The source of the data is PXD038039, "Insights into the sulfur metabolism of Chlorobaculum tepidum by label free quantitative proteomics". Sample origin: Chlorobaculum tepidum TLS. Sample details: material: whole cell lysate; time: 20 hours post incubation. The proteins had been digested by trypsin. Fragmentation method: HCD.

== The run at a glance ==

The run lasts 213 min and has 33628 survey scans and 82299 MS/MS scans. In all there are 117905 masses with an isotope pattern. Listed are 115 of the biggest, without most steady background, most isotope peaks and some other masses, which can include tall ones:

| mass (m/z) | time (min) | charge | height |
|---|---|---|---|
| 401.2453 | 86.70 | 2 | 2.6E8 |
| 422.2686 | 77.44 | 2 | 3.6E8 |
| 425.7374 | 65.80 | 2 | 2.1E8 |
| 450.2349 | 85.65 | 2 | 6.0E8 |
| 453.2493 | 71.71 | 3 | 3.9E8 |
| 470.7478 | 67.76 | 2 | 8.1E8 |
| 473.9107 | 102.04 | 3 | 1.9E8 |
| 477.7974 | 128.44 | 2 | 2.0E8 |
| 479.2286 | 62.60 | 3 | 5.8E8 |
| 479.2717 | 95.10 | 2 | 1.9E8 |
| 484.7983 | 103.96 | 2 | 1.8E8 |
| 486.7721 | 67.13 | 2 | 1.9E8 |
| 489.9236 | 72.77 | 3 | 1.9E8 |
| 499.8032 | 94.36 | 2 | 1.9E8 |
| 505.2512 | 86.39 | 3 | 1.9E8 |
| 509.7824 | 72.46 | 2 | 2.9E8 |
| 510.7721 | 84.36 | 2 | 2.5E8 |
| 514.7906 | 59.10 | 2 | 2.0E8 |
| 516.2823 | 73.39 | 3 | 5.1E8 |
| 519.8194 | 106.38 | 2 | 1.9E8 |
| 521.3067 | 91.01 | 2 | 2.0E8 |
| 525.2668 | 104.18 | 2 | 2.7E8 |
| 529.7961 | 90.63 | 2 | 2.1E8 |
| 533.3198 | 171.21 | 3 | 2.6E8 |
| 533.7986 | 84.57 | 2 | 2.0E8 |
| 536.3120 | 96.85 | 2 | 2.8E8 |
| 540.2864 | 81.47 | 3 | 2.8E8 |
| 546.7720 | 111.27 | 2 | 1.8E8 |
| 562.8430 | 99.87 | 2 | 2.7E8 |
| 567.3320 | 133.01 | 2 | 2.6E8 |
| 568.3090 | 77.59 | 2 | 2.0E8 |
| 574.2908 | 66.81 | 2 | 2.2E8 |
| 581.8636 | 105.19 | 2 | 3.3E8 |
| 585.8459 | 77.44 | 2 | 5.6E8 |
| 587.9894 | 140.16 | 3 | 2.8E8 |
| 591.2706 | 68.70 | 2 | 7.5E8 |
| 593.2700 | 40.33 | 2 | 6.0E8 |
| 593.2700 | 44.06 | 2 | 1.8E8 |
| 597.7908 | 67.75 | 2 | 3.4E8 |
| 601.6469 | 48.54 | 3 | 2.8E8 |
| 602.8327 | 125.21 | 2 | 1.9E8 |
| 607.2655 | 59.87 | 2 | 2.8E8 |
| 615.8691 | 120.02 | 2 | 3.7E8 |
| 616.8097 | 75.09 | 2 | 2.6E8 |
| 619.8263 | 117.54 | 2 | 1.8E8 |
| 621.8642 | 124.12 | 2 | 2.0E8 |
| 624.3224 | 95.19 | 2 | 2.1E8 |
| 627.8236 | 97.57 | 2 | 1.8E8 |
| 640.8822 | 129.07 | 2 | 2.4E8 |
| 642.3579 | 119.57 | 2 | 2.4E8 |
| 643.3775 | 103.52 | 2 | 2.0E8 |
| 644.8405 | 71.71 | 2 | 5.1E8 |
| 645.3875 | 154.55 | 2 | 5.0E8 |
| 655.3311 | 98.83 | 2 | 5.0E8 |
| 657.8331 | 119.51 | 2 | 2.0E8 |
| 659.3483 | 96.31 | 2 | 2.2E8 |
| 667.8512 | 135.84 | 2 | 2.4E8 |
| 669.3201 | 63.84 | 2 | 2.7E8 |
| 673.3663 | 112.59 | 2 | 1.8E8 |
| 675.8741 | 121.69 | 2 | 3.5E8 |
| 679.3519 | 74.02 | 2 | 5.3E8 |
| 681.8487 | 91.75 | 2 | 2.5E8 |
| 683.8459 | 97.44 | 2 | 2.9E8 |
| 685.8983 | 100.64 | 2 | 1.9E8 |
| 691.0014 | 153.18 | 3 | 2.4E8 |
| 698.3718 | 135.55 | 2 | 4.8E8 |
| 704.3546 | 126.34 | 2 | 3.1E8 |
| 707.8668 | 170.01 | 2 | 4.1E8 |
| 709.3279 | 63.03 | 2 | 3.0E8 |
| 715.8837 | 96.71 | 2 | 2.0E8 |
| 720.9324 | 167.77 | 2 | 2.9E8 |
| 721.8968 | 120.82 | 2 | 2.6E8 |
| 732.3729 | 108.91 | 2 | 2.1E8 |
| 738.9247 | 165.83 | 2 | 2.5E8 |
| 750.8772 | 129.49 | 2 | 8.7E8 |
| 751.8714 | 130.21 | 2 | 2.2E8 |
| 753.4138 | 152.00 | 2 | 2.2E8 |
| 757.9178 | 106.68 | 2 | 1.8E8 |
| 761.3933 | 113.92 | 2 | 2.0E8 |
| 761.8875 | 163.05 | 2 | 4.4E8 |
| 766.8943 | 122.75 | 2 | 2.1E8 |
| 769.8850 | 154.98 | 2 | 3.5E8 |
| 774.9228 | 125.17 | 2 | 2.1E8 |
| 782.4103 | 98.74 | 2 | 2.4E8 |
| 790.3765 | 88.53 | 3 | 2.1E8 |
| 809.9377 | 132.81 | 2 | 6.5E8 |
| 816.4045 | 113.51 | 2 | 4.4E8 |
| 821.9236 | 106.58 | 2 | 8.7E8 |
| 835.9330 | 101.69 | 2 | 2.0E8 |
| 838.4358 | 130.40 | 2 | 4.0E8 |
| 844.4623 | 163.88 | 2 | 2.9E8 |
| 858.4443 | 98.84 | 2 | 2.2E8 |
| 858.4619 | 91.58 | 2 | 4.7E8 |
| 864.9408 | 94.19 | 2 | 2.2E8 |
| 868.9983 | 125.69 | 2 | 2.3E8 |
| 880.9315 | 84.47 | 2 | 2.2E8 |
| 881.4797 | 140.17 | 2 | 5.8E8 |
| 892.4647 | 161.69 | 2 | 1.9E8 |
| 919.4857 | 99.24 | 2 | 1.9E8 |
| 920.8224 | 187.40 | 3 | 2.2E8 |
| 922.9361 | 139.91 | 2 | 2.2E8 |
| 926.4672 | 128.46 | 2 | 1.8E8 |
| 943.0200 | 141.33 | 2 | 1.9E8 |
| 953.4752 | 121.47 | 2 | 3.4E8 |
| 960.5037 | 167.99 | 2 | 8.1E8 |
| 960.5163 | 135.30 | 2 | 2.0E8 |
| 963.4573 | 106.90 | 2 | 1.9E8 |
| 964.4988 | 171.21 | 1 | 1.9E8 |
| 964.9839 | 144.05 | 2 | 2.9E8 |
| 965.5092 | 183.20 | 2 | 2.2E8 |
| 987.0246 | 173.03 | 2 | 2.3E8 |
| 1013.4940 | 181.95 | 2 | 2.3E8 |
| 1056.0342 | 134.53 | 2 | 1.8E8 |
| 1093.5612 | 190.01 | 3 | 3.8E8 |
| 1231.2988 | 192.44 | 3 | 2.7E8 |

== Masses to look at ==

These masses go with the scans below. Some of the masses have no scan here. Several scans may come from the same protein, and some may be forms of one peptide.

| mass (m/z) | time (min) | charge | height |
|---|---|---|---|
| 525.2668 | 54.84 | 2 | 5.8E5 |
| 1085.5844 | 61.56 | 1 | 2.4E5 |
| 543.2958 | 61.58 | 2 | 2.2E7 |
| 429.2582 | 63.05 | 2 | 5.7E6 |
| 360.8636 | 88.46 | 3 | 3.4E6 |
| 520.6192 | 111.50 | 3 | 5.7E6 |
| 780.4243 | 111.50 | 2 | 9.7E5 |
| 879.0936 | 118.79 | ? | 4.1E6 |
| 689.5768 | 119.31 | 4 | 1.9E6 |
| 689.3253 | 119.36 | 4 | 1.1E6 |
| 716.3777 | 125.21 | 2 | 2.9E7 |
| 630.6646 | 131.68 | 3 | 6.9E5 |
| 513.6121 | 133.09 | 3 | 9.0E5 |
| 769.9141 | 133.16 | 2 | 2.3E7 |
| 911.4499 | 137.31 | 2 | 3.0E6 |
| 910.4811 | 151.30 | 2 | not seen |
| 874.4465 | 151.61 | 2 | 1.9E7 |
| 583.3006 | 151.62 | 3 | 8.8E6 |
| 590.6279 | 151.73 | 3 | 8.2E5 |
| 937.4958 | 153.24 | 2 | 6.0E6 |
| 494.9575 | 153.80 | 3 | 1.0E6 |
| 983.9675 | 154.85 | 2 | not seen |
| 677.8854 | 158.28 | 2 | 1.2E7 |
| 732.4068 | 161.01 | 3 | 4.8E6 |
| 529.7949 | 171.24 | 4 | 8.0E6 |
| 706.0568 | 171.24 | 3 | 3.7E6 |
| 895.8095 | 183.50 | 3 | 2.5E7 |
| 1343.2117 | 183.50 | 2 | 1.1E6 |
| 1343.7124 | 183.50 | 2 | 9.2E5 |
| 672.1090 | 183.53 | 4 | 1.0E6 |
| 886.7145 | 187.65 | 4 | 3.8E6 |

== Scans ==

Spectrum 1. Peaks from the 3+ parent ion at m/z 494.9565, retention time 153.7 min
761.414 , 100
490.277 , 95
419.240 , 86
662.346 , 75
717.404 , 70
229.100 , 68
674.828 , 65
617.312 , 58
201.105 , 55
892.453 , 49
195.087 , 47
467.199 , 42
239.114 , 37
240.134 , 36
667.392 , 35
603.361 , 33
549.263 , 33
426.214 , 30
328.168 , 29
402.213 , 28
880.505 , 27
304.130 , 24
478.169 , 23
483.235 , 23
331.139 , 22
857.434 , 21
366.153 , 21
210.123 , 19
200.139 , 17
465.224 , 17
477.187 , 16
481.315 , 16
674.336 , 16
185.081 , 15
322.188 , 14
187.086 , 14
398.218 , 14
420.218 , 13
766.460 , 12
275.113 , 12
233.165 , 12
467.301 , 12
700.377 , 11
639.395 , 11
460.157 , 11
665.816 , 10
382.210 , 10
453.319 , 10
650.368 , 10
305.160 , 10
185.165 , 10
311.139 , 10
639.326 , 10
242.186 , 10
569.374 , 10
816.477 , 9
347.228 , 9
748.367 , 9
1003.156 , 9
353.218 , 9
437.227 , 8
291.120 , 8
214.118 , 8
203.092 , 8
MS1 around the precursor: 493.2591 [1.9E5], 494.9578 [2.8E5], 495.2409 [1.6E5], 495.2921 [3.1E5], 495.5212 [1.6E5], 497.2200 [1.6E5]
Match: KLPAAWVNIAPFR - 0.99
From: Light-independent protochlorophyllide reductase subunit B (bchB, Q9F715)
Interpreted peaks:
| m/z | ion |
|---|---|
| 322.188 | y2 +FR |
| 419.240 | y3 +P |
| 210.123 | y3(2+) |
| 490.277 | y4 +A |
| 603.361 | y5 +I |
| 717.404 | y6 +N |
| 816.477 | y7 +V |
| 382.210 | y10(3+) +AAW |
| 242.186 | b2 +KL |
| 481.315 | b5 +PAA |
| 667.392 | b6 +W |
| 766.460 | b7 +V |
| 880.505 | b8 +N |
| 305.160 | y2-17 |
| 402.213 | y3-17 |
| 700.377 | y6-17 |
| 650.368 | b6-17 |
| 453.319 | a5 |
| 639.395 | a6 |
| 240.134 | int PAA |
| 353.218 | int LPAA |
| 426.214 | int PAAW |
| 639.326 | int PAAWVN |

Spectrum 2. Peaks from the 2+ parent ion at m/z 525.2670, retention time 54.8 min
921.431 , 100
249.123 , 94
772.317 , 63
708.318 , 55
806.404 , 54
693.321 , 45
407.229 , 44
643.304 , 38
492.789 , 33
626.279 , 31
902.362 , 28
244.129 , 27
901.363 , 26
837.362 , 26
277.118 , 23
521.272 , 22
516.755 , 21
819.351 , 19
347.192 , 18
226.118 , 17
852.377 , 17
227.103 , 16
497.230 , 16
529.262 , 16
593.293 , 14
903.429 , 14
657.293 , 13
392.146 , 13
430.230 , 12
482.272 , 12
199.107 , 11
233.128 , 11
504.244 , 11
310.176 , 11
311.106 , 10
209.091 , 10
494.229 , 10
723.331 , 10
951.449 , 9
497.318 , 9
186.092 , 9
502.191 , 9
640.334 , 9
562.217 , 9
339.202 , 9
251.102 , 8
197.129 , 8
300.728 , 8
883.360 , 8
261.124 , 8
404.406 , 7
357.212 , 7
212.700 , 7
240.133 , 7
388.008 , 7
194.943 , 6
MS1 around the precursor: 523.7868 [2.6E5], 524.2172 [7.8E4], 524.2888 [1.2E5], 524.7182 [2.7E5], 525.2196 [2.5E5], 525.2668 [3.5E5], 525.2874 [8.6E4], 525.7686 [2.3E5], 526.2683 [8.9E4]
Match: KDIGDNPYK - 0.99
From: Heterodisulfide reductase, subunit A/hydrogenase, delta subunit, putative (CT0867, Q8KE25)
Interpreted peaks:
| m/z | ion |
|---|---|
| 310.176 | y2 +YK |
| 407.229 | y3 +P |
| 521.272 | y4 +N |
| 693.321 | y6 +GD |
| 806.404 | y7 +I |
| 921.431 | y8 +D |
| 244.129 | b2 +KD |
| 357.212 | b3 +I |
| 529.262 | b5 +GD |
| 643.304 | b6 +N |
| 504.244 | y4-17 |
| 226.118 | b2-18 |
| 227.103 | b2-17 |
| 339.202 | b3-18 |
| 199.107 | b4-17(2+) |
| 626.279 | b6-17 |
| 723.331 | b7-17 |
| 516.755 | parent-17(2+) |
| 233.128 | int PY-28 |
| 261.124 | int PY |

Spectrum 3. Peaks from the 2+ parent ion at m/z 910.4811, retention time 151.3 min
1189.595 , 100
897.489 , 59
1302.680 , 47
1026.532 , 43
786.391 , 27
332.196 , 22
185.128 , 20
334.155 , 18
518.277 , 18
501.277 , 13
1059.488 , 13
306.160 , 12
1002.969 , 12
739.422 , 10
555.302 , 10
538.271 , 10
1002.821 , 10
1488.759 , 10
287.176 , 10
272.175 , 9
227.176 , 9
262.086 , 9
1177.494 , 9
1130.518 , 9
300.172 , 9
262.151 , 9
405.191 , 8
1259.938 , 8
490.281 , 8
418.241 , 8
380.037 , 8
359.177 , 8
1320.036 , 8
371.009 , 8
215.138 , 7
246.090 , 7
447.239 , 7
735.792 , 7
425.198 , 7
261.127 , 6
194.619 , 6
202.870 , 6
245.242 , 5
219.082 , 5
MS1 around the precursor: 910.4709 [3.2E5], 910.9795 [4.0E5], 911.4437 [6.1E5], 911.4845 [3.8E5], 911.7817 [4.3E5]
Match: LAFWLYEGTALHGVSR - 0.99
From: Light-independent protochlorophyllide reductase subunit B (bchB, Q9F715)
Interpreted peaks:
| m/z | ion |
|---|---|
| 262.151 | y2 +SR |
| 418.241 | y4 +GV |
| 555.302 | y5 +H |
| 739.422 | y7 +AL |
| 897.489 | y9 +GT |
| 1026.532 | y10 +E |
| 1189.595 | y11 +Y |
| 1302.680 | y12 +L |
| 1488.759 | y13 +W |
| 185.128 | b2 +LA |
| 332.196 | b3 +F |
| 518.277 | b4 +W |
| 538.271 | y5-17 |
| 490.281 | a4 |
| 272.175 | int WL-28 |
| 300.172 | int WL |
| 306.160 | int FW-28 |
| 334.155 | int FW |
| 405.191 | int AFW |
| 447.239 | int FWL |
Probable co-eluting peptide: NM[Oxidation]ITGAAQMDGAILVVAGTDGPMPQTR, charge 3, m/z 911.11; its peaks: b2 262.086, y4 501.277, y7 786.391, y10 1059.488, y11 1130.518, b12 1177.494

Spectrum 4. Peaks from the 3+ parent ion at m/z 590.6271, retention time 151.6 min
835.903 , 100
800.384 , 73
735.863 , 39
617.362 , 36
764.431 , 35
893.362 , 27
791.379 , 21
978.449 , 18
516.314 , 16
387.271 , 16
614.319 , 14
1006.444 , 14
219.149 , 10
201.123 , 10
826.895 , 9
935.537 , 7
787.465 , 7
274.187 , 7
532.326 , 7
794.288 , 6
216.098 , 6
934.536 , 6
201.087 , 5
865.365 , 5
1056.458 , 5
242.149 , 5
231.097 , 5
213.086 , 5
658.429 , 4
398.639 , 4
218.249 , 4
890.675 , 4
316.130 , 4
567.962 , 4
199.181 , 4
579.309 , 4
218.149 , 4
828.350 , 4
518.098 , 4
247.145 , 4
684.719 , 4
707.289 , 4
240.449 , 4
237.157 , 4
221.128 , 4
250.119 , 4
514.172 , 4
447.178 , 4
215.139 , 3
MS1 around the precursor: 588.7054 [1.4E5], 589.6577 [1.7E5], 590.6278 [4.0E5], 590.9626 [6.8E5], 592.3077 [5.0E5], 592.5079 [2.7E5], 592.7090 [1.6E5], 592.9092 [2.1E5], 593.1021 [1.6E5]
Match: VAENEAAEGLFTELVR with a sodium ion in place of a proton (+21.982 Da); the site is not settled - 0.90
From: Light-independent protochlorophyllide reductase subunit B (bchB, Q9F715)
Interpreted peaks:
| m/z | ion |
|---|---|
| 274.187 | y2 +VR |
| 387.271 | y3 +L |
| 516.314 | y4 +E |
| 617.362 | y5 +T |
| 764.431 | y6 +F |
| 934.536 | y8 +GL |
| 614.319 | y11(2+) +AAE[Cation:Na] |
| 735.863 | y13(2+) +NE |
| 800.384 | y14(2+) +E |
| 835.903 | y15(2+) +A |
| 893.362 | b9 |
| 1006.444 | b10 +L |
| 791.379 | y14-18(2+) |
| 826.895 | y15-18(2+) |
| 865.365 | a9 |
| 978.449 | a10 |
| 201.087 | int AE |
| 213.086 | int TE-18 |
| 231.097 | int TE |

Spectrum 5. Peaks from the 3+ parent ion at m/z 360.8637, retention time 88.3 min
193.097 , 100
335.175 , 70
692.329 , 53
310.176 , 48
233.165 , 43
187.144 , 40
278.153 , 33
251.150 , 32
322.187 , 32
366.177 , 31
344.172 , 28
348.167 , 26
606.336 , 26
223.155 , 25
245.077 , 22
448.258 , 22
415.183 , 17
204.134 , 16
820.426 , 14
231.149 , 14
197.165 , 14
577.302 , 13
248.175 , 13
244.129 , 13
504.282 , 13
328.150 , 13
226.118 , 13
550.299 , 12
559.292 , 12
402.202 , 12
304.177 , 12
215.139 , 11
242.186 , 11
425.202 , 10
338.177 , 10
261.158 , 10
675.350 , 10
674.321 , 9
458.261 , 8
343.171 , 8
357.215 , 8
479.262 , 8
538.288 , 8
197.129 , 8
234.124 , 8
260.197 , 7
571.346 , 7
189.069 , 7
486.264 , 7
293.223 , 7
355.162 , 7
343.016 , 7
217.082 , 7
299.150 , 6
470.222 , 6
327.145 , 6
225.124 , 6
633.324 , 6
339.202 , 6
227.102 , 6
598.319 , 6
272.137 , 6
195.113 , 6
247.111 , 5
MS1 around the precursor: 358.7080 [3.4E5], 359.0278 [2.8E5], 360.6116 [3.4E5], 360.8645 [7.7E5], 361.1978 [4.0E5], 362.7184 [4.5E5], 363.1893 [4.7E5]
Match: FLKDELGMK - 0.99
From: Light-independent protochlorophyllide reductase subunit B (bchB, Q9F715)
Interpreted peaks:
| m/z | ion |
|---|---|
| 278.153 | y2 +MK |
| 335.175 | y3 +G |
| 448.258 | y4 +L |
| 577.302 | y5 +E |
| 692.329 | y6 +D |
| 820.426 | y7 +K |
| 261.158 | b2 +FL |
| 504.282 | b4 +KD |
| 633.324 | b5 +E |
| 559.292 | y5-18 |
| 674.321 | y6-18 |
| 402.202 | y7-17(2+) |
| 244.129 | b4-17(2+) |
| 233.165 | a2 |
| 357.215 | int LKD |
| 415.183 | int DELG |

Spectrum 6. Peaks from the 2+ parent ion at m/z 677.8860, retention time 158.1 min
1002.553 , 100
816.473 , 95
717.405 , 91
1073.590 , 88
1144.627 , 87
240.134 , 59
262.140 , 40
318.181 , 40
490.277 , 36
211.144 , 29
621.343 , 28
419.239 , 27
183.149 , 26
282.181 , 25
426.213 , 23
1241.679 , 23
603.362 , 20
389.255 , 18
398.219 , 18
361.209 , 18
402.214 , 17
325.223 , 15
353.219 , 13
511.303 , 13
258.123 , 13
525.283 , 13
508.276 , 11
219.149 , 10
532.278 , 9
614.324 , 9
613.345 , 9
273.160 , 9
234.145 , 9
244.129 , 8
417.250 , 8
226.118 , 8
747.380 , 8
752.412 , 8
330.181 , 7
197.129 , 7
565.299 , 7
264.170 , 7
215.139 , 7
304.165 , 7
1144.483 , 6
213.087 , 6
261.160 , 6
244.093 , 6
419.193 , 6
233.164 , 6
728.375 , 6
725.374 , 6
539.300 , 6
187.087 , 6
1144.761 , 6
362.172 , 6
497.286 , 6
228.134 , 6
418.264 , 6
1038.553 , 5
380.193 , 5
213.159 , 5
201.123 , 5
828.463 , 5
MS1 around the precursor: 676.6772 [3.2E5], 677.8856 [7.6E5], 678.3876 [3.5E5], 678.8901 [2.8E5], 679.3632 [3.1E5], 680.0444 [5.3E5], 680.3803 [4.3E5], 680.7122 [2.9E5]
Against scan 1, this peptide measures about 128.09 Da lighter. Shared peaks include scan 1's y3, y4, y5, y6 and y7. Shifted by that mass: scan 1's b5 to 353.219 (b4 here), b6 to 539.300 (b5 here), b8 to 752.412 (b7 here).
Match: LPAAWVNIAPFR - 0.99
From: Light-independent protochlorophyllide reductase subunit B (bchB, Q9F715)
Interpreted peaks:
| m/z | ion |
|---|---|
| 419.239 | y3 +PFR |
| 490.277 | y4 +A |
| 603.362 | y5 +I |
| 717.405 | y6 +N |
| 816.473 | y7 +V |
| 1002.553 | y8 +W |
| 1073.590 | y9 +A |
| 1144.627 | y10 +A |
| 1241.679 | y11 +P |
| 621.343 | y11(2+) |
| 211.144 | b2 +LP |
| 282.181 | b3 +A |
| 353.219 | b4 +A |
| 539.300 | b5 +W |
| 752.412 | b7 +VN |
| 402.214 | y3-17 |
| 264.170 | b3-18 |
| 183.149 | a2 |
| 325.223 | a4 |
| 511.303 | a5 |
| 228.134 | int NI |
| 240.134 | int PAA |
| 258.123 | int AW |
| 426.213 | int PAAW |
| 525.283 | int PAAWV |

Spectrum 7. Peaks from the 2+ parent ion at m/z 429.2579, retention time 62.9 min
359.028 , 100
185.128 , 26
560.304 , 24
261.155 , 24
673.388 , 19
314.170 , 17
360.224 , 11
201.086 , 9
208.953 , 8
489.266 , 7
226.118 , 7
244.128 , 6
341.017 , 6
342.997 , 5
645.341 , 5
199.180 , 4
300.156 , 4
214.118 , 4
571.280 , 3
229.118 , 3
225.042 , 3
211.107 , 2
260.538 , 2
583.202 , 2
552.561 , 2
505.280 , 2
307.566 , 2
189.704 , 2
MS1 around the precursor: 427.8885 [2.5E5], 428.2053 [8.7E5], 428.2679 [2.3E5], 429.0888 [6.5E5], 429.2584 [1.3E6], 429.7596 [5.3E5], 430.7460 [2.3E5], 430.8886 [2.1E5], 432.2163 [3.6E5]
Match: AIIAEVNK - 0.99
From: Light-independent protochlorophyllide reductase subunit B (bchB, Q9F715)
Interpreted peaks:
| m/z | ion |
|---|---|
| 261.155 | y2 +NK |
| 360.224 | y3 +V |
| 489.266 | y4 +E |
| 560.304 | y5 +A |
| 673.388 | y6 +I |
| 185.128 | b2 +AI |
| 244.128 | y2-17 |
| 300.156 | int AEV |
| 314.170 | int IAE |

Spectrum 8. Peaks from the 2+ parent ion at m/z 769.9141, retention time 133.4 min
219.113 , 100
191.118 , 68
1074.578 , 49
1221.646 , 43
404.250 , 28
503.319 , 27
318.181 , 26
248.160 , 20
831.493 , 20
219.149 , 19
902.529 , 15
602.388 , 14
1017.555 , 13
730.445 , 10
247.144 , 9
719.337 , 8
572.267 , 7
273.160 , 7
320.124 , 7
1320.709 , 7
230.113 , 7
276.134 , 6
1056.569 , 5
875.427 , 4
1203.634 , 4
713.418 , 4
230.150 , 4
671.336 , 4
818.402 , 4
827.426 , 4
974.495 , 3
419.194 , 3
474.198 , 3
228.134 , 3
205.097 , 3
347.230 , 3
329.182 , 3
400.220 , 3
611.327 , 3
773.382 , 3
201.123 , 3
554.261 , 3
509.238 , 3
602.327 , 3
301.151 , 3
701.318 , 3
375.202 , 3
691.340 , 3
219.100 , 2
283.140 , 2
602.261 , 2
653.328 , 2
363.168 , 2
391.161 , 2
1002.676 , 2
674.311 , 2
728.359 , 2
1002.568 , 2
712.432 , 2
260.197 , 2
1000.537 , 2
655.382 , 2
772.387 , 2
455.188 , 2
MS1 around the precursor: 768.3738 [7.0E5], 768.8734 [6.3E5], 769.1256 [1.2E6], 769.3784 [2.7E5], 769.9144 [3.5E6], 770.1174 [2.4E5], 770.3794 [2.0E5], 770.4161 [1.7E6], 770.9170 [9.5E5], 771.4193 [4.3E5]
Match: AFVFGDATQVVGVTK - 0.99
From: Light-independent protochlorophyllide reductase subunit B (bchB, Q9F715)
Interpreted peaks:
| m/z | ion |
|---|---|
| 248.160 | y2 +TK |
| 347.230 | y3 +V |
| 404.250 | y4 +G |
| 503.319 | y5 +V |
| 602.388 | y6 +V |
| 730.445 | y7 +Q |
| 831.493 | y8 +T |
| 902.529 | y9 +A |
| 1017.555 | y10 +D |
| 1074.578 | y11 +G |
| 1221.646 | y12 +F |
| 611.327 | y12(2+) |
| 1320.709 | y13 +V |
| 219.113 | b2 +AF |
| 318.181 | b3 +V |
| 230.150 | y2-18 |
| 712.432 | y7-18 |
| 713.418 | y7-17 |
| 1000.537 | y10-17 |
| 1056.569 | y11-18 |
| 1203.634 | y12-18 |
| 602.327 | y12-18(2+) |
| 191.118 | a2 |
| 201.123 | int VT |
| 205.097 | int FG |
| 219.149 | int FV-28 |
| 228.134 | int QV |
| 230.113 | int TQ |
| 247.144 | int FV |
| 283.140 | int ATQ-18 |
| 301.151 | int ATQ |
| 320.124 | int FGD |
| 329.182 | int TQV |
| 391.161 | int FGDA |
| 400.220 | int ATQV |
| 419.194 | int VFGD |

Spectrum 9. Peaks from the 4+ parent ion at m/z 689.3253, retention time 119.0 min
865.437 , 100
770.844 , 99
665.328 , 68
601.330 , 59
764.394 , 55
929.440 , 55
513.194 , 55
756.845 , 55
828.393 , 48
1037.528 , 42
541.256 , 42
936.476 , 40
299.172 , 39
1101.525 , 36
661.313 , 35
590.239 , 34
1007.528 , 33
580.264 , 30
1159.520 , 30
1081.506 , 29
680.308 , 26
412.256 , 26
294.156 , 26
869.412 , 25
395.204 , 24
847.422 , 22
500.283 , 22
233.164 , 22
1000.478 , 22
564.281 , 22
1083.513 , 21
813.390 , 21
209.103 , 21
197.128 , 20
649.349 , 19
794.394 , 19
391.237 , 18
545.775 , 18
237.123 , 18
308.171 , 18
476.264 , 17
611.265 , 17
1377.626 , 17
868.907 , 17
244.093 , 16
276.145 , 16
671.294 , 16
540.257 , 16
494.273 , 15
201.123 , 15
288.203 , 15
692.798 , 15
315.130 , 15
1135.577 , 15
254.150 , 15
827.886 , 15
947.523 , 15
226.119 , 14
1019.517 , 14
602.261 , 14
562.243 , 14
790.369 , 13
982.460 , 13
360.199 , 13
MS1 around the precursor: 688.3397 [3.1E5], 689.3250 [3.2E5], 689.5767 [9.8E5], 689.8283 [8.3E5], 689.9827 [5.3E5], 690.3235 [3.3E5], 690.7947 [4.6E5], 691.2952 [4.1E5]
Match: GVHTVYHAPQGDDYITATYTM[Oxidation]LER - 0.99
From: Light-independent protochlorophyllide reductase subunit B (bchB, Q9F715)
Interpreted peaks:
| m/z | ion |
|---|---|
| 564.281 | y4 |
| 665.328 | y5 +T |
| 828.393 | y6 +Y |
| 929.440 | y7 +T |
| 1000.478 | y8 +A |
| 1101.525 | y9 +T |
| 294.156 | b3 +GVH |
| 395.204 | b4 +T |
| 494.273 | b5 +V |
| 794.394 | b7 +YH |
| 865.437 | b8 +A |
| 545.775 | b10(2+) +PQ |
| 1377.626 | b13 +GDD |
| 770.844 | b14(2+) +Y |
| 500.283 | y4-64 |
| 601.330 | y5-64 |
| 764.394 | y6-64 |
| 936.476 | y8-64 |
| 982.460 | y8-18 |
| 1037.528 | y9-64 |
| 1083.513 | y9-18 |
| 276.145 | b3-18 |
| 476.264 | b5-18 |
| 847.422 | b8-18 |
| 680.308 | b13-18(2+) |
| 868.907 | b16-18(2+) |
| 201.123 | int TV |
| 209.103 | int HA |
| 226.119 | int PQ |
| 513.194 | int PQGDD |
| 869.412 | b16-18(2+) M+1 |

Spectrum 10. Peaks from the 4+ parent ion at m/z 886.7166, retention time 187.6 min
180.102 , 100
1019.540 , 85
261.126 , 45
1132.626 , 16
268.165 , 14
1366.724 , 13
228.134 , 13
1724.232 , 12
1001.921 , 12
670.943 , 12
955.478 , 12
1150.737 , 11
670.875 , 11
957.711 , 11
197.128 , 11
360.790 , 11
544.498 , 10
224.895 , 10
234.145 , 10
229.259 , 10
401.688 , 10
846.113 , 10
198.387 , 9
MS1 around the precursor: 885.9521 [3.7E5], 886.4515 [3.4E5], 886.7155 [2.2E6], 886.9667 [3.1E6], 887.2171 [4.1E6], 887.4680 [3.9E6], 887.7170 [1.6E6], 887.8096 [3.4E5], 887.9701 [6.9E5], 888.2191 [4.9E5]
Match: LM[Oxidation]LEAERVEQVQLAINEWDKLPGILEEFSK - 0.60
From: Heterodisulfide reductase, subunit A/hydrogenase, delta subunit, putative (CT0867, Q8KE25), if the peptide is right
Interpreted peaks:
| m/z | ion |
|---|---|
| 234.145 | y2 +SK |
| 1019.540 | y9 |
| 1132.626 | y10 +L |
| 261.126 | b2 +LM[Oxidation] |
| 197.128 | b2-64 |
| 268.165 | int LPG |

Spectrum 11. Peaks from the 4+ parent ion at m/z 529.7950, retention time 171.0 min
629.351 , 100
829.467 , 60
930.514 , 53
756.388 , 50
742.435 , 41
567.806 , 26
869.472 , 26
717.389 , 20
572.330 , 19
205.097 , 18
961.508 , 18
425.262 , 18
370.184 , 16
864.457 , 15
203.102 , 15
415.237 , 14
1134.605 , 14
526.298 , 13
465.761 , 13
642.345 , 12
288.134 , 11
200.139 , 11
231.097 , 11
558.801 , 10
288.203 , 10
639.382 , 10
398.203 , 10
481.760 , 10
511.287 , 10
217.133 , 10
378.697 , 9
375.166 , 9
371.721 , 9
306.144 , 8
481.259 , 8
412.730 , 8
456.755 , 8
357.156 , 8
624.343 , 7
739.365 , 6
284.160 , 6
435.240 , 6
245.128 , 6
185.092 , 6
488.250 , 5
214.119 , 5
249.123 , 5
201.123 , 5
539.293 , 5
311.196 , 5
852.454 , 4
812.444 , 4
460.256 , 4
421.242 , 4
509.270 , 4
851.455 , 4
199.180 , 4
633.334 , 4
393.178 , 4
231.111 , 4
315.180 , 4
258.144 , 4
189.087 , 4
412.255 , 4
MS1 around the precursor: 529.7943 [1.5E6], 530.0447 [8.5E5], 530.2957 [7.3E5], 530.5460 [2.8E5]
Match: TEKPSVNLLGFTSLGFHLR - 0.99
From: Light-independent protochlorophyllide reductase subunit B (bchB, Q9F715)
Interpreted peaks:
| m/z | ion |
|---|---|
| 288.203 | y2 +LR |
| 425.262 | y3 +H |
| 572.330 | y4 +F |
| 629.351 | y5 +G |
| 315.180 | y5(2+) |
| 742.435 | y6 +L |
| 371.721 | y6(2+) |
| 829.467 | y7 +S |
| 415.237 | y7(2+) |
| 930.514 | y8 +T |
| 465.761 | y8(2+) |
| 539.293 | y9(2+) +F |
| 1134.605 | y10 +G |
| 567.806 | y10(2+) |
| 624.343 | y11(2+) +L |
| 231.097 | b2 +TE |
| 642.345 | b6 |
| 756.388 | b7 +N |
| 378.697 | b7(2+) |
| 869.472 | b8 +L |
| 435.240 | b8(2+) |
| 812.444 | y7-17 |
| 456.755 | y8-18(2+) |
| 558.801 | y10-18(2+) |
| 739.365 | b7-17 |
| 370.184 | b7-17(2+) |
| 851.455 | b8-18 |
| 852.454 | b8-17 |
| 511.287 | b10-18(2+) |
| 203.102 | a2 |
| 185.092 | int PS |
| 189.087 | int TS |
| 201.123 | int SL |
| 205.097 | int GF |
| 214.119 | int VN |
| 231.111 | int FT-18 |
| 249.123 | int FT |
| 258.144 | int EK |
| 284.160 | int PSV |
| 288.134 | int GFT-18 |
| 306.144 | int GFT |
| 393.178 | int GFTS |
| 398.203 | int PSVN |
| 412.255 | int KPSV |

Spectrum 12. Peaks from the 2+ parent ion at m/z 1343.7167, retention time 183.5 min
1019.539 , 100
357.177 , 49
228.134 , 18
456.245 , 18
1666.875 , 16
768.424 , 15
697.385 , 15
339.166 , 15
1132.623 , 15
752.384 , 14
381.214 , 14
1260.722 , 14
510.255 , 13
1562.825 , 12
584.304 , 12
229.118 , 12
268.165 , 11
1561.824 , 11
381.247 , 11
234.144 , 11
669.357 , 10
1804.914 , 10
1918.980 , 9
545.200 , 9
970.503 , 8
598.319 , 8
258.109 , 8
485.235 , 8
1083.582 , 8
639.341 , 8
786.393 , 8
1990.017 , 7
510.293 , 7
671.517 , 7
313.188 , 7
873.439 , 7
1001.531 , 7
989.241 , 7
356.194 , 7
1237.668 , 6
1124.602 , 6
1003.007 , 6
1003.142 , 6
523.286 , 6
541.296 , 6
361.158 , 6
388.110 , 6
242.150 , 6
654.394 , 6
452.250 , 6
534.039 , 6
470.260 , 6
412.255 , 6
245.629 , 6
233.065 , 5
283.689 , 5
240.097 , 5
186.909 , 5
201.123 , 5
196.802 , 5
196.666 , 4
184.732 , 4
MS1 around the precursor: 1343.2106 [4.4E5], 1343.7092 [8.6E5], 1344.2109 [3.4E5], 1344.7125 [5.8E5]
Match: VEQVQLAINEWDKLPGILEEFSK at M+1 - 0.99
From: Heterodisulfide reductase, subunit A/hydrogenase, delta subunit, putative (CT0867, Q8KE25)
Interpreted peaks:
| m/z | ion |
|---|---|
| 234.144 | y2 +SK |
| 381.214 | y3 +F |
| 510.255 | y4 +E |
| 752.384 | y6 +LE |
| 1019.539 | y9 +PGI |
| 1132.623 | y10 +L |
| 1260.722 | y11 +K |
| 1561.824 | y13 +WD |
| 1804.914 | y15 +NE |
| 229.118 | b2 +VE |
| 357.177 | b3 +Q |
| 456.245 | b4 +V |
| 584.304 | b5 +Q |
| 697.385 | b6 +L |
| 768.424 | b7 +A |
| 1124.602 | b10 +INE |
| 1666.875 | b14 |
| 1001.531 | y9-18 |
| 339.166 | b3-18 |
| 201.123 | a2 |
| 228.134 | int QV |
| 240.097 | int EQ-18 |
| 242.150 | int QL |
| 258.109 | int EQ |
| 268.165 | int LPG |
| 313.188 | int QLA |
| 356.194 | int QVQ |
| 381.247 | int LPGI |
| 412.255 | int VQLA |
| 485.235 | int EQVQ |
| 510.293 | int PGILE |
| 545.200 | int NEWD |
| 1562.825 | y13 M+1 |

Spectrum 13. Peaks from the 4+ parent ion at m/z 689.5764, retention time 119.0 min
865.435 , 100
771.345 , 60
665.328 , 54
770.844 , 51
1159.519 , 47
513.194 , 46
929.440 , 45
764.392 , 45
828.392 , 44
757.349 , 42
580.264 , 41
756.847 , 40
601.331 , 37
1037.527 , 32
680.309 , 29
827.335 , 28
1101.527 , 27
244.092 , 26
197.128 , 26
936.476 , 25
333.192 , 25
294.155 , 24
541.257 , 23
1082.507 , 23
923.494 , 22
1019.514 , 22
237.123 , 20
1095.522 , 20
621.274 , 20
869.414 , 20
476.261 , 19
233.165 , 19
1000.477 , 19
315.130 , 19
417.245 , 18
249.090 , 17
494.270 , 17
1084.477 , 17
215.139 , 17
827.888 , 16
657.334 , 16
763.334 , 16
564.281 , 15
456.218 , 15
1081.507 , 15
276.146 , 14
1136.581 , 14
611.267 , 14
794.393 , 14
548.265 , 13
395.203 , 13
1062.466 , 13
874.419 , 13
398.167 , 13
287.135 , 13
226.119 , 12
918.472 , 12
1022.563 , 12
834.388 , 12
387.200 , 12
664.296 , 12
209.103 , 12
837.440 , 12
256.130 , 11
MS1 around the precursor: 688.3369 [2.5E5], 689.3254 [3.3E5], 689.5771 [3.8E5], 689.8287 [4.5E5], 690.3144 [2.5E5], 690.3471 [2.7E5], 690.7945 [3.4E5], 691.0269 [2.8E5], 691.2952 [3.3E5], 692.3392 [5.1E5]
Match: GVHTVYHAPQGDDYITATYTM[Oxidation]LER at M+1 - 0.99
From: Light-independent protochlorophyllide reductase subunit B (bchB, Q9F715)
Interpreted peaks:
| m/z | ion |
|---|---|
| 417.245 | y3 +LER |
| 564.281 | y4 +M[Oxidation] |
| 665.328 | y5 +T |
| 828.392 | y6 +Y |
| 929.440 | y7 +T |
| 1000.477 | y8 +A |
| 1101.527 | y9 +T |
| 294.155 | b3 +GVH |
| 395.203 | b4 +T |
| 494.270 | b5 +V |
| 657.334 | b6 +Y |
| 794.393 | b7 +H |
| 865.435 | b8 +A |
| 770.844 | b14(2+) |
| 287.135 | y2-17 |
| 601.331 | y5-64 |
| 764.392 | y6-64 |
| 456.218 | y7-18(2+) |
| 936.476 | y8-64 |
| 1037.527 | y9-64 |
| 276.146 | b3-18 |
| 476.261 | b5-18 |
| 680.309 | b13-18(2+) |
| 837.440 | a8 |
| 398.167 | int PQGD |
| 513.194 | int PQGDD |
| 771.345 | b14(2+) M+1 |

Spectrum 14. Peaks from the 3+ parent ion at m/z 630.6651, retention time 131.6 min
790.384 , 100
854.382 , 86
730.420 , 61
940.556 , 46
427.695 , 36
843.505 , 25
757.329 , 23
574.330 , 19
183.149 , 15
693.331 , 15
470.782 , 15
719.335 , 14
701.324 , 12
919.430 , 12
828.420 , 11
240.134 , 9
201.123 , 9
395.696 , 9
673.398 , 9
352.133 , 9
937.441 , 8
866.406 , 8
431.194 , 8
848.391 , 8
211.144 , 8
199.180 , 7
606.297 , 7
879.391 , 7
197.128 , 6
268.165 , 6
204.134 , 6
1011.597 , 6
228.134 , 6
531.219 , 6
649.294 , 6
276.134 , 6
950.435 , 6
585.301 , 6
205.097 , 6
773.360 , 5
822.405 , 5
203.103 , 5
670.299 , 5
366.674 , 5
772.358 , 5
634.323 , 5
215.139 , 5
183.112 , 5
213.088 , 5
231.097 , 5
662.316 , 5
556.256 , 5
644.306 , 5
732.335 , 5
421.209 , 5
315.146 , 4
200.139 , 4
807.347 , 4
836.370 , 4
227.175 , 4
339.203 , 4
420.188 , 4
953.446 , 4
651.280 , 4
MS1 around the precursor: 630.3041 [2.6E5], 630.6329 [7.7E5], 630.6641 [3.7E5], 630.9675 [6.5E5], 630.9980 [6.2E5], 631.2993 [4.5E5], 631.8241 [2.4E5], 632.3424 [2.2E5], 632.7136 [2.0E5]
Match: FGM[Oxidation]PSITEAPLGVNATLR - 0.99
From: Light-independent protochlorophyllide reductase subunit B (bchB, Q9F715)
Interpreted peaks:
| m/z | ion |
|---|---|
| 574.330 | y5 |
| 673.398 | y6 +V |
| 730.420 | y7 +G |
| 843.505 | y8 +L |
| 940.556 | y9 +P |
| 470.782 | y9(2+) |
| 1011.597 | y10 +A |
| 205.097 | b2 +FG |
| 352.133 | b3 +M[Oxidation] |
| 649.294 | b6 +PSI |
| 879.391 | b8 +TE |
| 950.435 | b9 +A |
| 585.301 | b6-64 |
| 732.335 | b7-18 |
| 268.165 | int PLG |
| 339.203 | int APLG |
Probable co-eluting peptide: TGGFEGIGFAVPSNM[Oxidation]AYR, charge 3, m/z 630.63; its peaks: y4 556.256, b7 662.316, y5 670.299, b8 719.335, y6 757.329, y7 854.382, b9 866.406, b10 937.441, y8 953.446

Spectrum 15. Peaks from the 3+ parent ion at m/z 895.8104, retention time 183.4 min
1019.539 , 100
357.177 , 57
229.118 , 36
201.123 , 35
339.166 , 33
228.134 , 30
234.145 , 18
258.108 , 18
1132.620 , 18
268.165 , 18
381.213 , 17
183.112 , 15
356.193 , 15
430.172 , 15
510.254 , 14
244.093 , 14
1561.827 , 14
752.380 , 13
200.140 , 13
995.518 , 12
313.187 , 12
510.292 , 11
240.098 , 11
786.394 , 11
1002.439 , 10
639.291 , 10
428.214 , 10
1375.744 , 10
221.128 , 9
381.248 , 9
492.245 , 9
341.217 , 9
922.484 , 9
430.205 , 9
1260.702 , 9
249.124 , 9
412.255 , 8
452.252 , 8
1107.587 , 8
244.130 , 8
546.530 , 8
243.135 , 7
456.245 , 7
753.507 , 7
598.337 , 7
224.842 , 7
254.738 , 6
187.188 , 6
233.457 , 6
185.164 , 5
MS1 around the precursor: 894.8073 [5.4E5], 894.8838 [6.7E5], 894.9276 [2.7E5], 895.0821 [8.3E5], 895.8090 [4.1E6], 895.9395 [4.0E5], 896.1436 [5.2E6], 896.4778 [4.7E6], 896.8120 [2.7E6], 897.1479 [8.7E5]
Match: VEQVQLAINEWDKLPGILEEFSK - 0.99
From: Heterodisulfide reductase, subunit A/hydrogenase, delta subunit, putative (CT0867, Q8KE25)
Interpreted peaks:
| m/z | ion |
|---|---|
| 234.145 | y2 +SK |
| 381.213 | y3 +F |
| 510.254 | y4 +E |
| 639.291 | y5 +E |
| 752.380 | y6 +L |
| 922.484 | y8 +GI |
| 1019.539 | y9 +P |
| 1132.620 | y10 +L |
| 1375.744 | y12 +DK |
| 1561.827 | y13 +W |
| 229.118 | b2 +VE |
| 357.177 | b3 +Q |
| 456.245 | b4 +V |
| 492.245 | y4-18 |
| 339.166 | b3-18 |
| 201.123 | a2 |
| 200.140 | int QV-28 |
| 228.134 | int QV |
| 240.098 | int EQ-18 |
| 243.135 | int LE |
| 244.093 | int NE |
| 244.130 | int DK |
| 258.108 | int EQ |
| 268.165 | int LPG |
| 313.187 | int QLA |
| 341.217 | int VQL |
| 356.193 | int QVQ |
| 381.248 | int LPGI |
| 412.255 | int VQLA |
| 428.214 | int AINE |
| 430.172 | int NEW |
| 430.205 | int WDK |
| 510.292 | int PGILE |

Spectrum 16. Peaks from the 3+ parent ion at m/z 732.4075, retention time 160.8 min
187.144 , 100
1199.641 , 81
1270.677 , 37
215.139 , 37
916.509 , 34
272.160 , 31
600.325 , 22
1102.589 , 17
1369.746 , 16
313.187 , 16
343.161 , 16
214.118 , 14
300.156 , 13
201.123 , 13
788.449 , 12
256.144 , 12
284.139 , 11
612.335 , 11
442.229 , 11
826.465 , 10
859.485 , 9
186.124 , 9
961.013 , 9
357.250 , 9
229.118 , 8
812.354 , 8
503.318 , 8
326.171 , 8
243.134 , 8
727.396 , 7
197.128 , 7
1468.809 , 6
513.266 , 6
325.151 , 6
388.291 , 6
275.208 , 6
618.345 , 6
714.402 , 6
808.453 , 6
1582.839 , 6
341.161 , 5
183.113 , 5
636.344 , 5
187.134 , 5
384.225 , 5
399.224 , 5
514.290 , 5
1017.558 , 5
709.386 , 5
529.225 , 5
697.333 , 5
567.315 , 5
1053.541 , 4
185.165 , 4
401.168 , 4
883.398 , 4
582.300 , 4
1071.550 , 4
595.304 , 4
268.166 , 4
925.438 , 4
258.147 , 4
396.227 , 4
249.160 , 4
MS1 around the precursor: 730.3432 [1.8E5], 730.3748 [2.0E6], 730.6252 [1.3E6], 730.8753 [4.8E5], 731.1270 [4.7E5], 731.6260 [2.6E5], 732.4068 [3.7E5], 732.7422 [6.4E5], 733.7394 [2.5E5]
Match: TLGIEVNVVAPWGAGIDDLKK - 0.99
From: Light-independent protochlorophyllide reductase subunit B (bchB, Q9F715)
Interpreted peaks:
| m/z | ion |
|---|---|
| 275.208 | y2 +KK |
| 388.291 | y3 +L |
| 503.318 | y4 +D |
| 618.345 | y5 +D |
| 788.449 | y7 +GI |
| 859.485 | y8 +A |
| 916.509 | y9 +G |
| 1102.589 | y10 +W |
| 1199.641 | y11 +P |
| 600.325 | y11(2+) |
| 1270.677 | y12 +A |
| 1369.746 | y13 +V |
| 1468.809 | y14 +V |
| 215.139 | b2 +TL |
| 272.160 | b3 +G |
| 514.290 | b5 +IE |
| 727.396 | b7 +VN |
| 826.465 | b8 +V |
| 714.402 | y6-17 |
| 197.128 | b2-18 |
| 709.386 | b7-18 |
| 808.453 | b8-18 |
| 187.144 | a2 |
| 186.124 | int VN-28 |
| 201.123 | int EV-28 |
| 214.118 | int VN |
| 229.118 | int EV |
| 243.134 | int IE |
| 256.144 | int PW-28 |
| 268.166 | int VAP |
| 284.139 | int PW |
| 300.156 | int GIE |
| 313.187 | int VNV |
| 325.151 | int EVN-18 |
| 341.161 | int PWG |
| 343.161 | int EVN |
| 384.225 | int NVVA |
| 399.224 | int GIEV |
| 401.168 | int GIDD |
| 442.229 | int EVNV |
| 582.300 | int PWGAGI |

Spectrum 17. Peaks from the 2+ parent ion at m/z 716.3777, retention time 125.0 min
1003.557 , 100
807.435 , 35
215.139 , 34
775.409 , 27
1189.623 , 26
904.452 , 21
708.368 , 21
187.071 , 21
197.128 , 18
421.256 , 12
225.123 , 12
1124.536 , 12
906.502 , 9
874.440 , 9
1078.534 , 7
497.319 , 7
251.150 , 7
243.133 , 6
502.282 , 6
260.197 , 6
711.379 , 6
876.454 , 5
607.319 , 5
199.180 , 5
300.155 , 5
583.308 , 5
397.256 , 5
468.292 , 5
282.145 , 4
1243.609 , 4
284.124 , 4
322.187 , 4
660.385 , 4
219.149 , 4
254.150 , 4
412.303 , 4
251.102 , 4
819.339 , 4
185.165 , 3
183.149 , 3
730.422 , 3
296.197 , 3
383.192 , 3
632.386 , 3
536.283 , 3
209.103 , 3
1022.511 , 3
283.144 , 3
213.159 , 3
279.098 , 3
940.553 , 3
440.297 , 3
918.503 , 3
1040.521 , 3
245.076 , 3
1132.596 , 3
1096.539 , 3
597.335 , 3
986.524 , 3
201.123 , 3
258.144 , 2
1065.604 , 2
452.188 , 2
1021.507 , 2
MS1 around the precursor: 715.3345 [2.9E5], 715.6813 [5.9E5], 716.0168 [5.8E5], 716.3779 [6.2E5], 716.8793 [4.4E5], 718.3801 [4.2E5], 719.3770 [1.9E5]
Match: EIGEPVVTADVFR - 0.99
From: Light-independent protochlorophyllide reductase subunit B (bchB, Q9F715)
Interpreted peaks:
| m/z | ion |
|---|---|
| 322.187 | y2 +FR |
| 421.256 | y3 +V |
| 536.283 | y4 +D |
| 607.319 | y5 +A |
| 708.368 | y6 +T |
| 807.435 | y7 +V |
| 906.502 | y8 +V |
| 1003.557 | y9 +P |
| 502.282 | y9(2+) |
| 1132.596 | y10 +E |
| 1189.623 | y11 +G |
| 243.133 | b2 +EI |
| 300.155 | b3 +G |
| 986.524 | y9-17 |
| 225.123 | b2-18 |
| 282.145 | b3-18 |
| 215.139 | a2 |
| 187.071 | int GE |
| 197.128 | int PV |
| 201.123 | int VT |
| 284.124 | int GEP |
| 296.197 | int PVV |
| 383.192 | int GEPV |
| 583.308 | int PVVTAD |
Probable co-eluting peptide: RIGIGYDEYGFYNEAHLK, charge 3, m/z 715.68; its peaks: y2 260.197, y3 397.256, b4 440.297, y4 468.292, b5 497.319, y5 597.335, b6 660.385, y6 711.379, b7 775.409, y7 874.440, b8 904.452, y8 1021.507, y9 1078.534, b10 1124.536

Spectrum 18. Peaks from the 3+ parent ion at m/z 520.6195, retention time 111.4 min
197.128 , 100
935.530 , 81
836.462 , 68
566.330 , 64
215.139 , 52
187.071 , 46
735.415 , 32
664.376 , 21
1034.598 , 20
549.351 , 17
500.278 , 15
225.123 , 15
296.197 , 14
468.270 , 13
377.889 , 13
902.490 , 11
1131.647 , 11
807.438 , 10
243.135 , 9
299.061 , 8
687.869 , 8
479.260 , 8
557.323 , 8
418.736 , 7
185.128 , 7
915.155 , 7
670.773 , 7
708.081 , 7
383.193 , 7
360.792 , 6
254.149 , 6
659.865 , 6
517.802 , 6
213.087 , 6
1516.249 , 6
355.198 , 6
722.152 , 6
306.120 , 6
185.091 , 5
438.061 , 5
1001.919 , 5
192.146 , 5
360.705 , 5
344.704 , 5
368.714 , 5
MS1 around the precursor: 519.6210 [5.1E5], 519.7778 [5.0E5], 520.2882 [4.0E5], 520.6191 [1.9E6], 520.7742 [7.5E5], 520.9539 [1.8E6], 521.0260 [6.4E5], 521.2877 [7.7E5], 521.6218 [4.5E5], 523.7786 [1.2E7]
Compared with scan 17, the neutral mass is about 128.10 Da heavier. Recurring here: scan 17's b2. Shifted by that mass: scan 17's y3 to 549.351 (y4 here), y4 to 664.376 (y5 here), y5 to 735.415 (y6 here), y6 to 836.462 (y7 here), y7 to 935.530 (y8 here).
Match: EIGEPVVTADVFRK - 0.99
From: Light-independent protochlorophyllide reductase subunit B (bchB, Q9F715)
Interpreted peaks:
| m/z | ion |
|---|---|
| 549.351 | y4 |
| 664.376 | y5 +D |
| 735.415 | y6 +A |
| 836.462 | y7 +T |
| 418.736 | y7(2+) |
| 935.530 | y8 +V |
| 468.270 | y8(2+) |
| 1034.598 | y9 +V |
| 517.802 | y9(2+) |
| 1131.647 | y10 +P |
| 566.330 | y10(2+) |
| 243.135 | b2 +EI |
| 557.323 | y10-18(2+) |
| 225.123 | b2-18 |
| 215.139 | a2 |
| 187.071 | int GE |
| 197.128 | int PV |
| 296.197 | int PVV |
| 383.193 | int GEPV |

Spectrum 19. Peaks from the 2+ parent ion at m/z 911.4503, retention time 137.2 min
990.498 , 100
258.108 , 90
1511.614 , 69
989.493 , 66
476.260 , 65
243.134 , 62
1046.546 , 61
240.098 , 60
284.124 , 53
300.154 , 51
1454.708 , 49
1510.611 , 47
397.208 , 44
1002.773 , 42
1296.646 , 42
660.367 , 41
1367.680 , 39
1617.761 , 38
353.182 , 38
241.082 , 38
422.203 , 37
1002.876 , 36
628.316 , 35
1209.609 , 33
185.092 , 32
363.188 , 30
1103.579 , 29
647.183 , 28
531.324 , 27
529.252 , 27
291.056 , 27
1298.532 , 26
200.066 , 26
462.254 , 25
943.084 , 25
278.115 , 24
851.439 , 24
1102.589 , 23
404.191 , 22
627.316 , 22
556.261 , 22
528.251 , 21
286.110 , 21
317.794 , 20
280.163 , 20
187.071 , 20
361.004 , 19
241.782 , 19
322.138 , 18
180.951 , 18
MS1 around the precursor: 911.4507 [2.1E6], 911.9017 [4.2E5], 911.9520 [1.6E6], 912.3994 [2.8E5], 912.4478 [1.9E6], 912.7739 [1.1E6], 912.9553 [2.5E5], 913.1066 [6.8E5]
Match: EQLEGYLPGELMVTDK - 0.90
From: Light-independent protochlorophyllide reductase subunit B (bchB, Q9F715)
Interpreted peaks:
| m/z | ion |
|---|---|
| 363.188 | y3 +TDK |
| 462.254 | y4 +V |
| 989.493 | y9 |
| 1102.589 | y10 +L |
| 258.108 | b2 +EQ |
| 240.098 | b2-18 |
| 241.082 | b2-17 |
| 353.182 | b3-18 |

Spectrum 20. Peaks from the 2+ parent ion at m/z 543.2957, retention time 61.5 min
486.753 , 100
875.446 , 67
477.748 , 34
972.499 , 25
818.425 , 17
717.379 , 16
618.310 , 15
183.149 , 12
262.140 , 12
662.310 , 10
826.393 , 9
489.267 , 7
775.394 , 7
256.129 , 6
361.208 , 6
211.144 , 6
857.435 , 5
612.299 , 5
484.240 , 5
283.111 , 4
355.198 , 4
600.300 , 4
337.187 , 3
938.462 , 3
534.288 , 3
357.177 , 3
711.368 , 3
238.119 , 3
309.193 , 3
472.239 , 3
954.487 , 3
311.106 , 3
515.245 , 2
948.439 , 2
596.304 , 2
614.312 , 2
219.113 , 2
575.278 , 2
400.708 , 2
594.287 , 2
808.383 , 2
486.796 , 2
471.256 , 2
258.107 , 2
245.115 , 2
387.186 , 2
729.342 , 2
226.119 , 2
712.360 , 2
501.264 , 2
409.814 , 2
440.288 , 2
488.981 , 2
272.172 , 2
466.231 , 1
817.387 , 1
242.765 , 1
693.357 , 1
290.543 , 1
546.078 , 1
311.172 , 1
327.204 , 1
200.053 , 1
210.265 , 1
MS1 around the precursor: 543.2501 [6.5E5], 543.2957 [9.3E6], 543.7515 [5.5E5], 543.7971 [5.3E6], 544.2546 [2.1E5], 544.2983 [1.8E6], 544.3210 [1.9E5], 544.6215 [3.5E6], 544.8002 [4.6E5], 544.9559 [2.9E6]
Match: LPGTVEQVDK - 0.99
From: Light-independent protochlorophyllide reductase subunit B (bchB, Q9F715)
Interpreted peaks:
| m/z | ion |
|---|---|
| 262.140 | y2 +DK |
| 361.208 | y3 +V |
| 489.267 | y4 +Q |
| 618.310 | y5 +E |
| 717.379 | y6 +V |
| 818.425 | y7 +T |
| 875.446 | y8 +G |
| 972.499 | y9 +P |
| 486.753 | y9(2+) |
| 211.144 | b2 +LP |
| 245.115 | y2-17 |
| 471.256 | y4-18 |
| 472.239 | y4-17 |
| 600.300 | y5-18 |
| 400.708 | y7-18(2+) |
| 857.435 | y8-18 |
| 954.487 | y9-18 |
| 477.748 | y9-18(2+) |
| 183.149 | a2 |
| 534.288 | parent-18(2+) |
| 238.119 | int PGT-18 |
| 256.129 | int PGT |
| 258.107 | int EQ |
| 355.198 | int PGTV |
| 357.177 | int VEQ |
| 387.186 | int GTVE |
| 484.240 | int PGTVE |
| 612.299 | int PGTVEQ |
Probable co-eluting peptide: M[Oxidation]YLSGEVDR, charge 2, m/z 543.25; its peaks: b2 311.106, y5 575.278, y6 662.310, y7 775.394, y8 938.462

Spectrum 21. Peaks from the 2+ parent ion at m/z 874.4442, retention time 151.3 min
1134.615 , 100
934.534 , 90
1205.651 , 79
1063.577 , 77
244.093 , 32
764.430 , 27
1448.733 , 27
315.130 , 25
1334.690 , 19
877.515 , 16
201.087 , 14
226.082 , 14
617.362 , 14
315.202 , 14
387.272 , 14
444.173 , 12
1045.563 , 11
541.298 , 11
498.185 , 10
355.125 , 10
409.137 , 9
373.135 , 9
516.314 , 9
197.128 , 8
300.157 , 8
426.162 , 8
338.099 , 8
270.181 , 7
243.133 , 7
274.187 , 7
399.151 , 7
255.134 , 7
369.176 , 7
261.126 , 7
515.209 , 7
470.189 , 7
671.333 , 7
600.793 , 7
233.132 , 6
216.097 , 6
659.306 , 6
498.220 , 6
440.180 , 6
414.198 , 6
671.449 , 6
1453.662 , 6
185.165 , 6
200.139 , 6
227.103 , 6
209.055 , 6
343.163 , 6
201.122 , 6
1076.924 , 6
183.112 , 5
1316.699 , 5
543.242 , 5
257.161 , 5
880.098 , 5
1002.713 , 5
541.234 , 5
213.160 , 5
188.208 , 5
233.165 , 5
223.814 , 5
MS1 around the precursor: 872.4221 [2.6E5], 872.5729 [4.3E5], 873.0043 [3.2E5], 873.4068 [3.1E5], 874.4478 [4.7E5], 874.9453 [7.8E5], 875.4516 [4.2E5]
Compared with scan 4, the neutral mass is about 21.99 Da lighter. Recurring here: that scan's y2, y3, y4, y5, y6 and y8.
Match: VAENEAAEGLFTELVR - 0.99
From: Light-independent protochlorophyllide reductase subunit B (bchB, Q9F715)
Interpreted peaks:
| m/z | ion |
|---|---|
| 274.187 | y2 +VR |
| 387.272 | y3 +L |
| 516.314 | y4 +E |
| 617.362 | y5 +T |
| 764.430 | y6 +F |
| 877.515 | y7 +L |
| 934.534 | y8 +G |
| 1063.577 | y9 +E |
| 1134.615 | y10 +A |
| 1205.651 | y11 +A |
| 1334.690 | y12 +E |
| 1448.733 | y13 +N |
| 300.157 | b3 +VAE |
| 414.198 | b4 +N |
| 543.242 | b5 +E |
| 257.161 | y2-17 |
| 1045.563 | y9-18 |
| 185.165 | int LV-28 |
| 201.087 | int AE |
| 213.160 | int LV |
| 216.097 | int EN-28 |
| 226.082 | int EN-18 |
| 243.133 | int EL |
| 244.093 | int EN |
| 315.130 | int AEN |
| 355.125 | int ENE-18 |
| 373.135 | int ENE |
| 444.173 | int AENE |

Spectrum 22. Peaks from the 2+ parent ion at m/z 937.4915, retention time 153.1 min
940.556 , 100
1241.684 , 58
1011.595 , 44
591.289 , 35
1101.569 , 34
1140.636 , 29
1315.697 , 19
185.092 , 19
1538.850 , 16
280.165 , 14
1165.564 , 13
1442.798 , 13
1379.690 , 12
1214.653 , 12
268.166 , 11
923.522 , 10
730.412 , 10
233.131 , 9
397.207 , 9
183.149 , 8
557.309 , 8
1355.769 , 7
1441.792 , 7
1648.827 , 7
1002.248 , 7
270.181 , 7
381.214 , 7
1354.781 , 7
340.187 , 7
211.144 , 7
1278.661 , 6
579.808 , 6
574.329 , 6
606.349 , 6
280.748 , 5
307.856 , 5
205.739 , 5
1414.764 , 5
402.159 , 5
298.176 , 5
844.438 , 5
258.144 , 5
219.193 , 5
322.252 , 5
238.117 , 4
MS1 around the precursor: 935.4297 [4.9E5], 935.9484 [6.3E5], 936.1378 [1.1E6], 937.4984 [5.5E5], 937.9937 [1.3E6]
Against scan 14, this peptide measures about 16.01 Da lighter. Shared peaks include scan 14's y5, y7, y9 and y10.
Match: FGMPSITEAPLGVNATLR - 0.99
From: Light-independent protochlorophyllide reductase subunit B (bchB, Q9F715)
Interpreted peaks:
| m/z | ion |
|---|---|
| 574.329 | y5 |
| 730.412 | y7 +GV |
| 940.556 | y9 +PL |
| 1011.595 | y10 +A |
| 1140.636 | y11 +E |
| 1241.684 | y12 +T |
| 1354.781 | y13 +I |
| 1441.792 | y14 +S |
| 1538.850 | y15 +P |
| 557.309 | y5-17 |
| 923.522 | y9-17 |
| 183.149 | int PL-28 |
| 185.092 | int PS |
| 211.144 | int PL |
| 270.181 | int LGV |
| 280.165 | int PSI-18 |
| 298.176 | int PSI |
| 1442.798 | y14 M+1 |
Probable co-eluting peptide: GPLEVTIGTGM[Oxidation]VIPGFDR, charge 2, m/z 937.99; its peaks: b3 268.166, b4 397.207, y5 591.289, y11 1165.564, y13 1379.690

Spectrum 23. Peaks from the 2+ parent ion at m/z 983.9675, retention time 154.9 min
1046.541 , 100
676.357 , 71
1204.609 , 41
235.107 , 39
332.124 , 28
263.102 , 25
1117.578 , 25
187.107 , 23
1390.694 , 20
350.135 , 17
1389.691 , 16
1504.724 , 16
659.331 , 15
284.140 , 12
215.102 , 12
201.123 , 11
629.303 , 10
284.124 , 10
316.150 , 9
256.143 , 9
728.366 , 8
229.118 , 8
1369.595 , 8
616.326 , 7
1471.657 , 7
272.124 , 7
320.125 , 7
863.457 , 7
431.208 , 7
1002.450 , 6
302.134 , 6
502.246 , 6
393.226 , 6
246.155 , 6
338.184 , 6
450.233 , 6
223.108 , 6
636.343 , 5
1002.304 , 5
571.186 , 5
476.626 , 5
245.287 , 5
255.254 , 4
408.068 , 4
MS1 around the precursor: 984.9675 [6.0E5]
Match: DFSLDGQSAPSSVPWFAR - 0.99
From: Light-independent protochlorophyllide reductase subunit B (bchB, Q9F715)
Interpreted peaks:
| m/z | ion |
|---|---|
| 246.155 | y2 +AR |
| 393.226 | y3 +F |
| 676.357 | y5 +PW |
| 1046.541 | y9 |
| 1117.578 | y10 +A |
| 1204.609 | y11 +S |
| 1389.691 | y13 +GQ |
| 1504.724 | y14 +D |
| 263.102 | b2 +DF |
| 350.135 | b3 +S |
| 659.331 | y5-17 |
| 332.124 | b3-18 |
| 235.107 | a2 |
| 187.107 | int SV |
| 201.123 | int SL |
| 229.118 | int LD |
| 256.143 | int PW-28 |
| 272.124 | int PSS |
| 284.140 | int PW |
| 316.150 | int SLD |
| 431.208 | int PWF |
| 502.246 | int PWFA |
| 1390.694 | y13 M+1 |

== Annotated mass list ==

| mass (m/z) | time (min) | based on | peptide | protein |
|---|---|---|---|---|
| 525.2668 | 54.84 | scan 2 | KDIGDNPYK | Heterodisulfide reductase, subunit A/hydrogenase, delta subunit, putative (Q8KE25) |
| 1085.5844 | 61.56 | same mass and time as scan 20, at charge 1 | LPGTVEQVDK | bchB |
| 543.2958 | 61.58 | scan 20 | LPGTVEQVDK | bchB |
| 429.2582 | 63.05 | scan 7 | AIIAEVNK | bchB |
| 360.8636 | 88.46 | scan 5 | FLKDELGMK | bchB |
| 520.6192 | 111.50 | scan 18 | EIGEPVVTADVFRK | bchB |
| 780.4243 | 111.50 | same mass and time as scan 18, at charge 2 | EIGEPVVTADVFRK | bchB |
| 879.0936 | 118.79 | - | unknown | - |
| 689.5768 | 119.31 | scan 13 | GVHTVYHAPQGDDYITATYTM[Oxidation]LER at M+1 | bchB |
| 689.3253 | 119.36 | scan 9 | GVHTVYHAPQGDDYITATYTM[Oxidation]LER | bchB |
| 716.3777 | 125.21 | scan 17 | EIGEPVVTADVFR | bchB |
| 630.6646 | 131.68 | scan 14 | FGM[Oxidation]PSITEAPLGVNATLR | bchB |
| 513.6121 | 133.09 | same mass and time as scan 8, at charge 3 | AFVFGDATQVVGVTK | bchB |
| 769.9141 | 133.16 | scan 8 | AFVFGDATQVVGVTK | bchB |
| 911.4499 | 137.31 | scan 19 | EQLEGYLPGELMVTDK | bchB |
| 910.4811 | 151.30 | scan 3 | LAFWLYEGTALHGVSR | bchB |
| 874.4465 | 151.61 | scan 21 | VAENEAAEGLFTELVR | bchB |
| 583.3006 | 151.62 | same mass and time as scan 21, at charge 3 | VAENEAAEGLFTELVR | bchB |
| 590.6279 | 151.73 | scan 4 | VAENEAAEGLFTELVR with a sodium ion in place of a proton (+21.982 Da); the site is not settled | bchB |
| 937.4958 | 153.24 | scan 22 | FGMPSITEAPLGVNATLR | bchB |
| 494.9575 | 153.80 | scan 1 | KLPAAWVNIAPFR | bchB |
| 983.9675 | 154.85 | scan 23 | DFSLDGQSAPSSVPWFAR | bchB |
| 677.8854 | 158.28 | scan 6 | LPAAWVNIAPFR | bchB |
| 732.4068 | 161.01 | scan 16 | TLGIEVNVVAPWGAGIDDLKK | bchB |
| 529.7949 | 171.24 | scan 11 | TEKPSVNLLGFTSLGFHLR | bchB |
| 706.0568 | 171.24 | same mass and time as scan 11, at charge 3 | TEKPSVNLLGFTSLGFHLR | bchB |
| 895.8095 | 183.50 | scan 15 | VEQVQLAINEWDKLPGILEEFSK | Heterodisulfide reductase, subunit A/hydrogenase, delta subunit, putative (Q8KE25) |
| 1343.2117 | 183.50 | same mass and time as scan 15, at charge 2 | VEQVQLAINEWDKLPGILEEFSK | Heterodisulfide reductase, subunit A/hydrogenase, delta subunit, putative (Q8KE25) |
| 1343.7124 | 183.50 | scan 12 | VEQVQLAINEWDKLPGILEEFSK at M+1 | Heterodisulfide reductase, subunit A/hydrogenase, delta subunit, putative (Q8KE25) |
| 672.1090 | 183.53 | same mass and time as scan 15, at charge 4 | VEQVQLAINEWDKLPGILEEFSK | Heterodisulfide reductase, subunit A/hydrogenase, delta subunit, putative (Q8KE25) |
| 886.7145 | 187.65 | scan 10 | LM[Oxidation]LEAERVEQVQLAINEWDKLPGILEEFSK (uncertain) | Heterodisulfide reductase, subunit A/hydrogenase, delta subunit, putative (Q8KE25), if the peptide is right |

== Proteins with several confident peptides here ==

- Scans 1, 3, 4, 5, 6, 7, 8, 9, 11, 13, 14, 16, 17, 18, 19, 20, 21, 22 and 23: 16 peptides of Light-independent protochlorophyllide reductase subunit B (bchB, Q9F715). These scans cover residues 3-18, 25-48, 72-81, 127-142, 151-169, 181-213, 227-244, 248-255, 272-289, 301-324, 341-356 and 517-530 of its 537 residues.
- Scans 2, 12 and 15: 2 peptides of Heterodisulfide reductase, subunit A/hydrogenase, delta subunit, putative (CT0867, Q8KE25). These scans cover residues 715-737 and 740-748 of its 750 residues. Scan 10 may belong here too.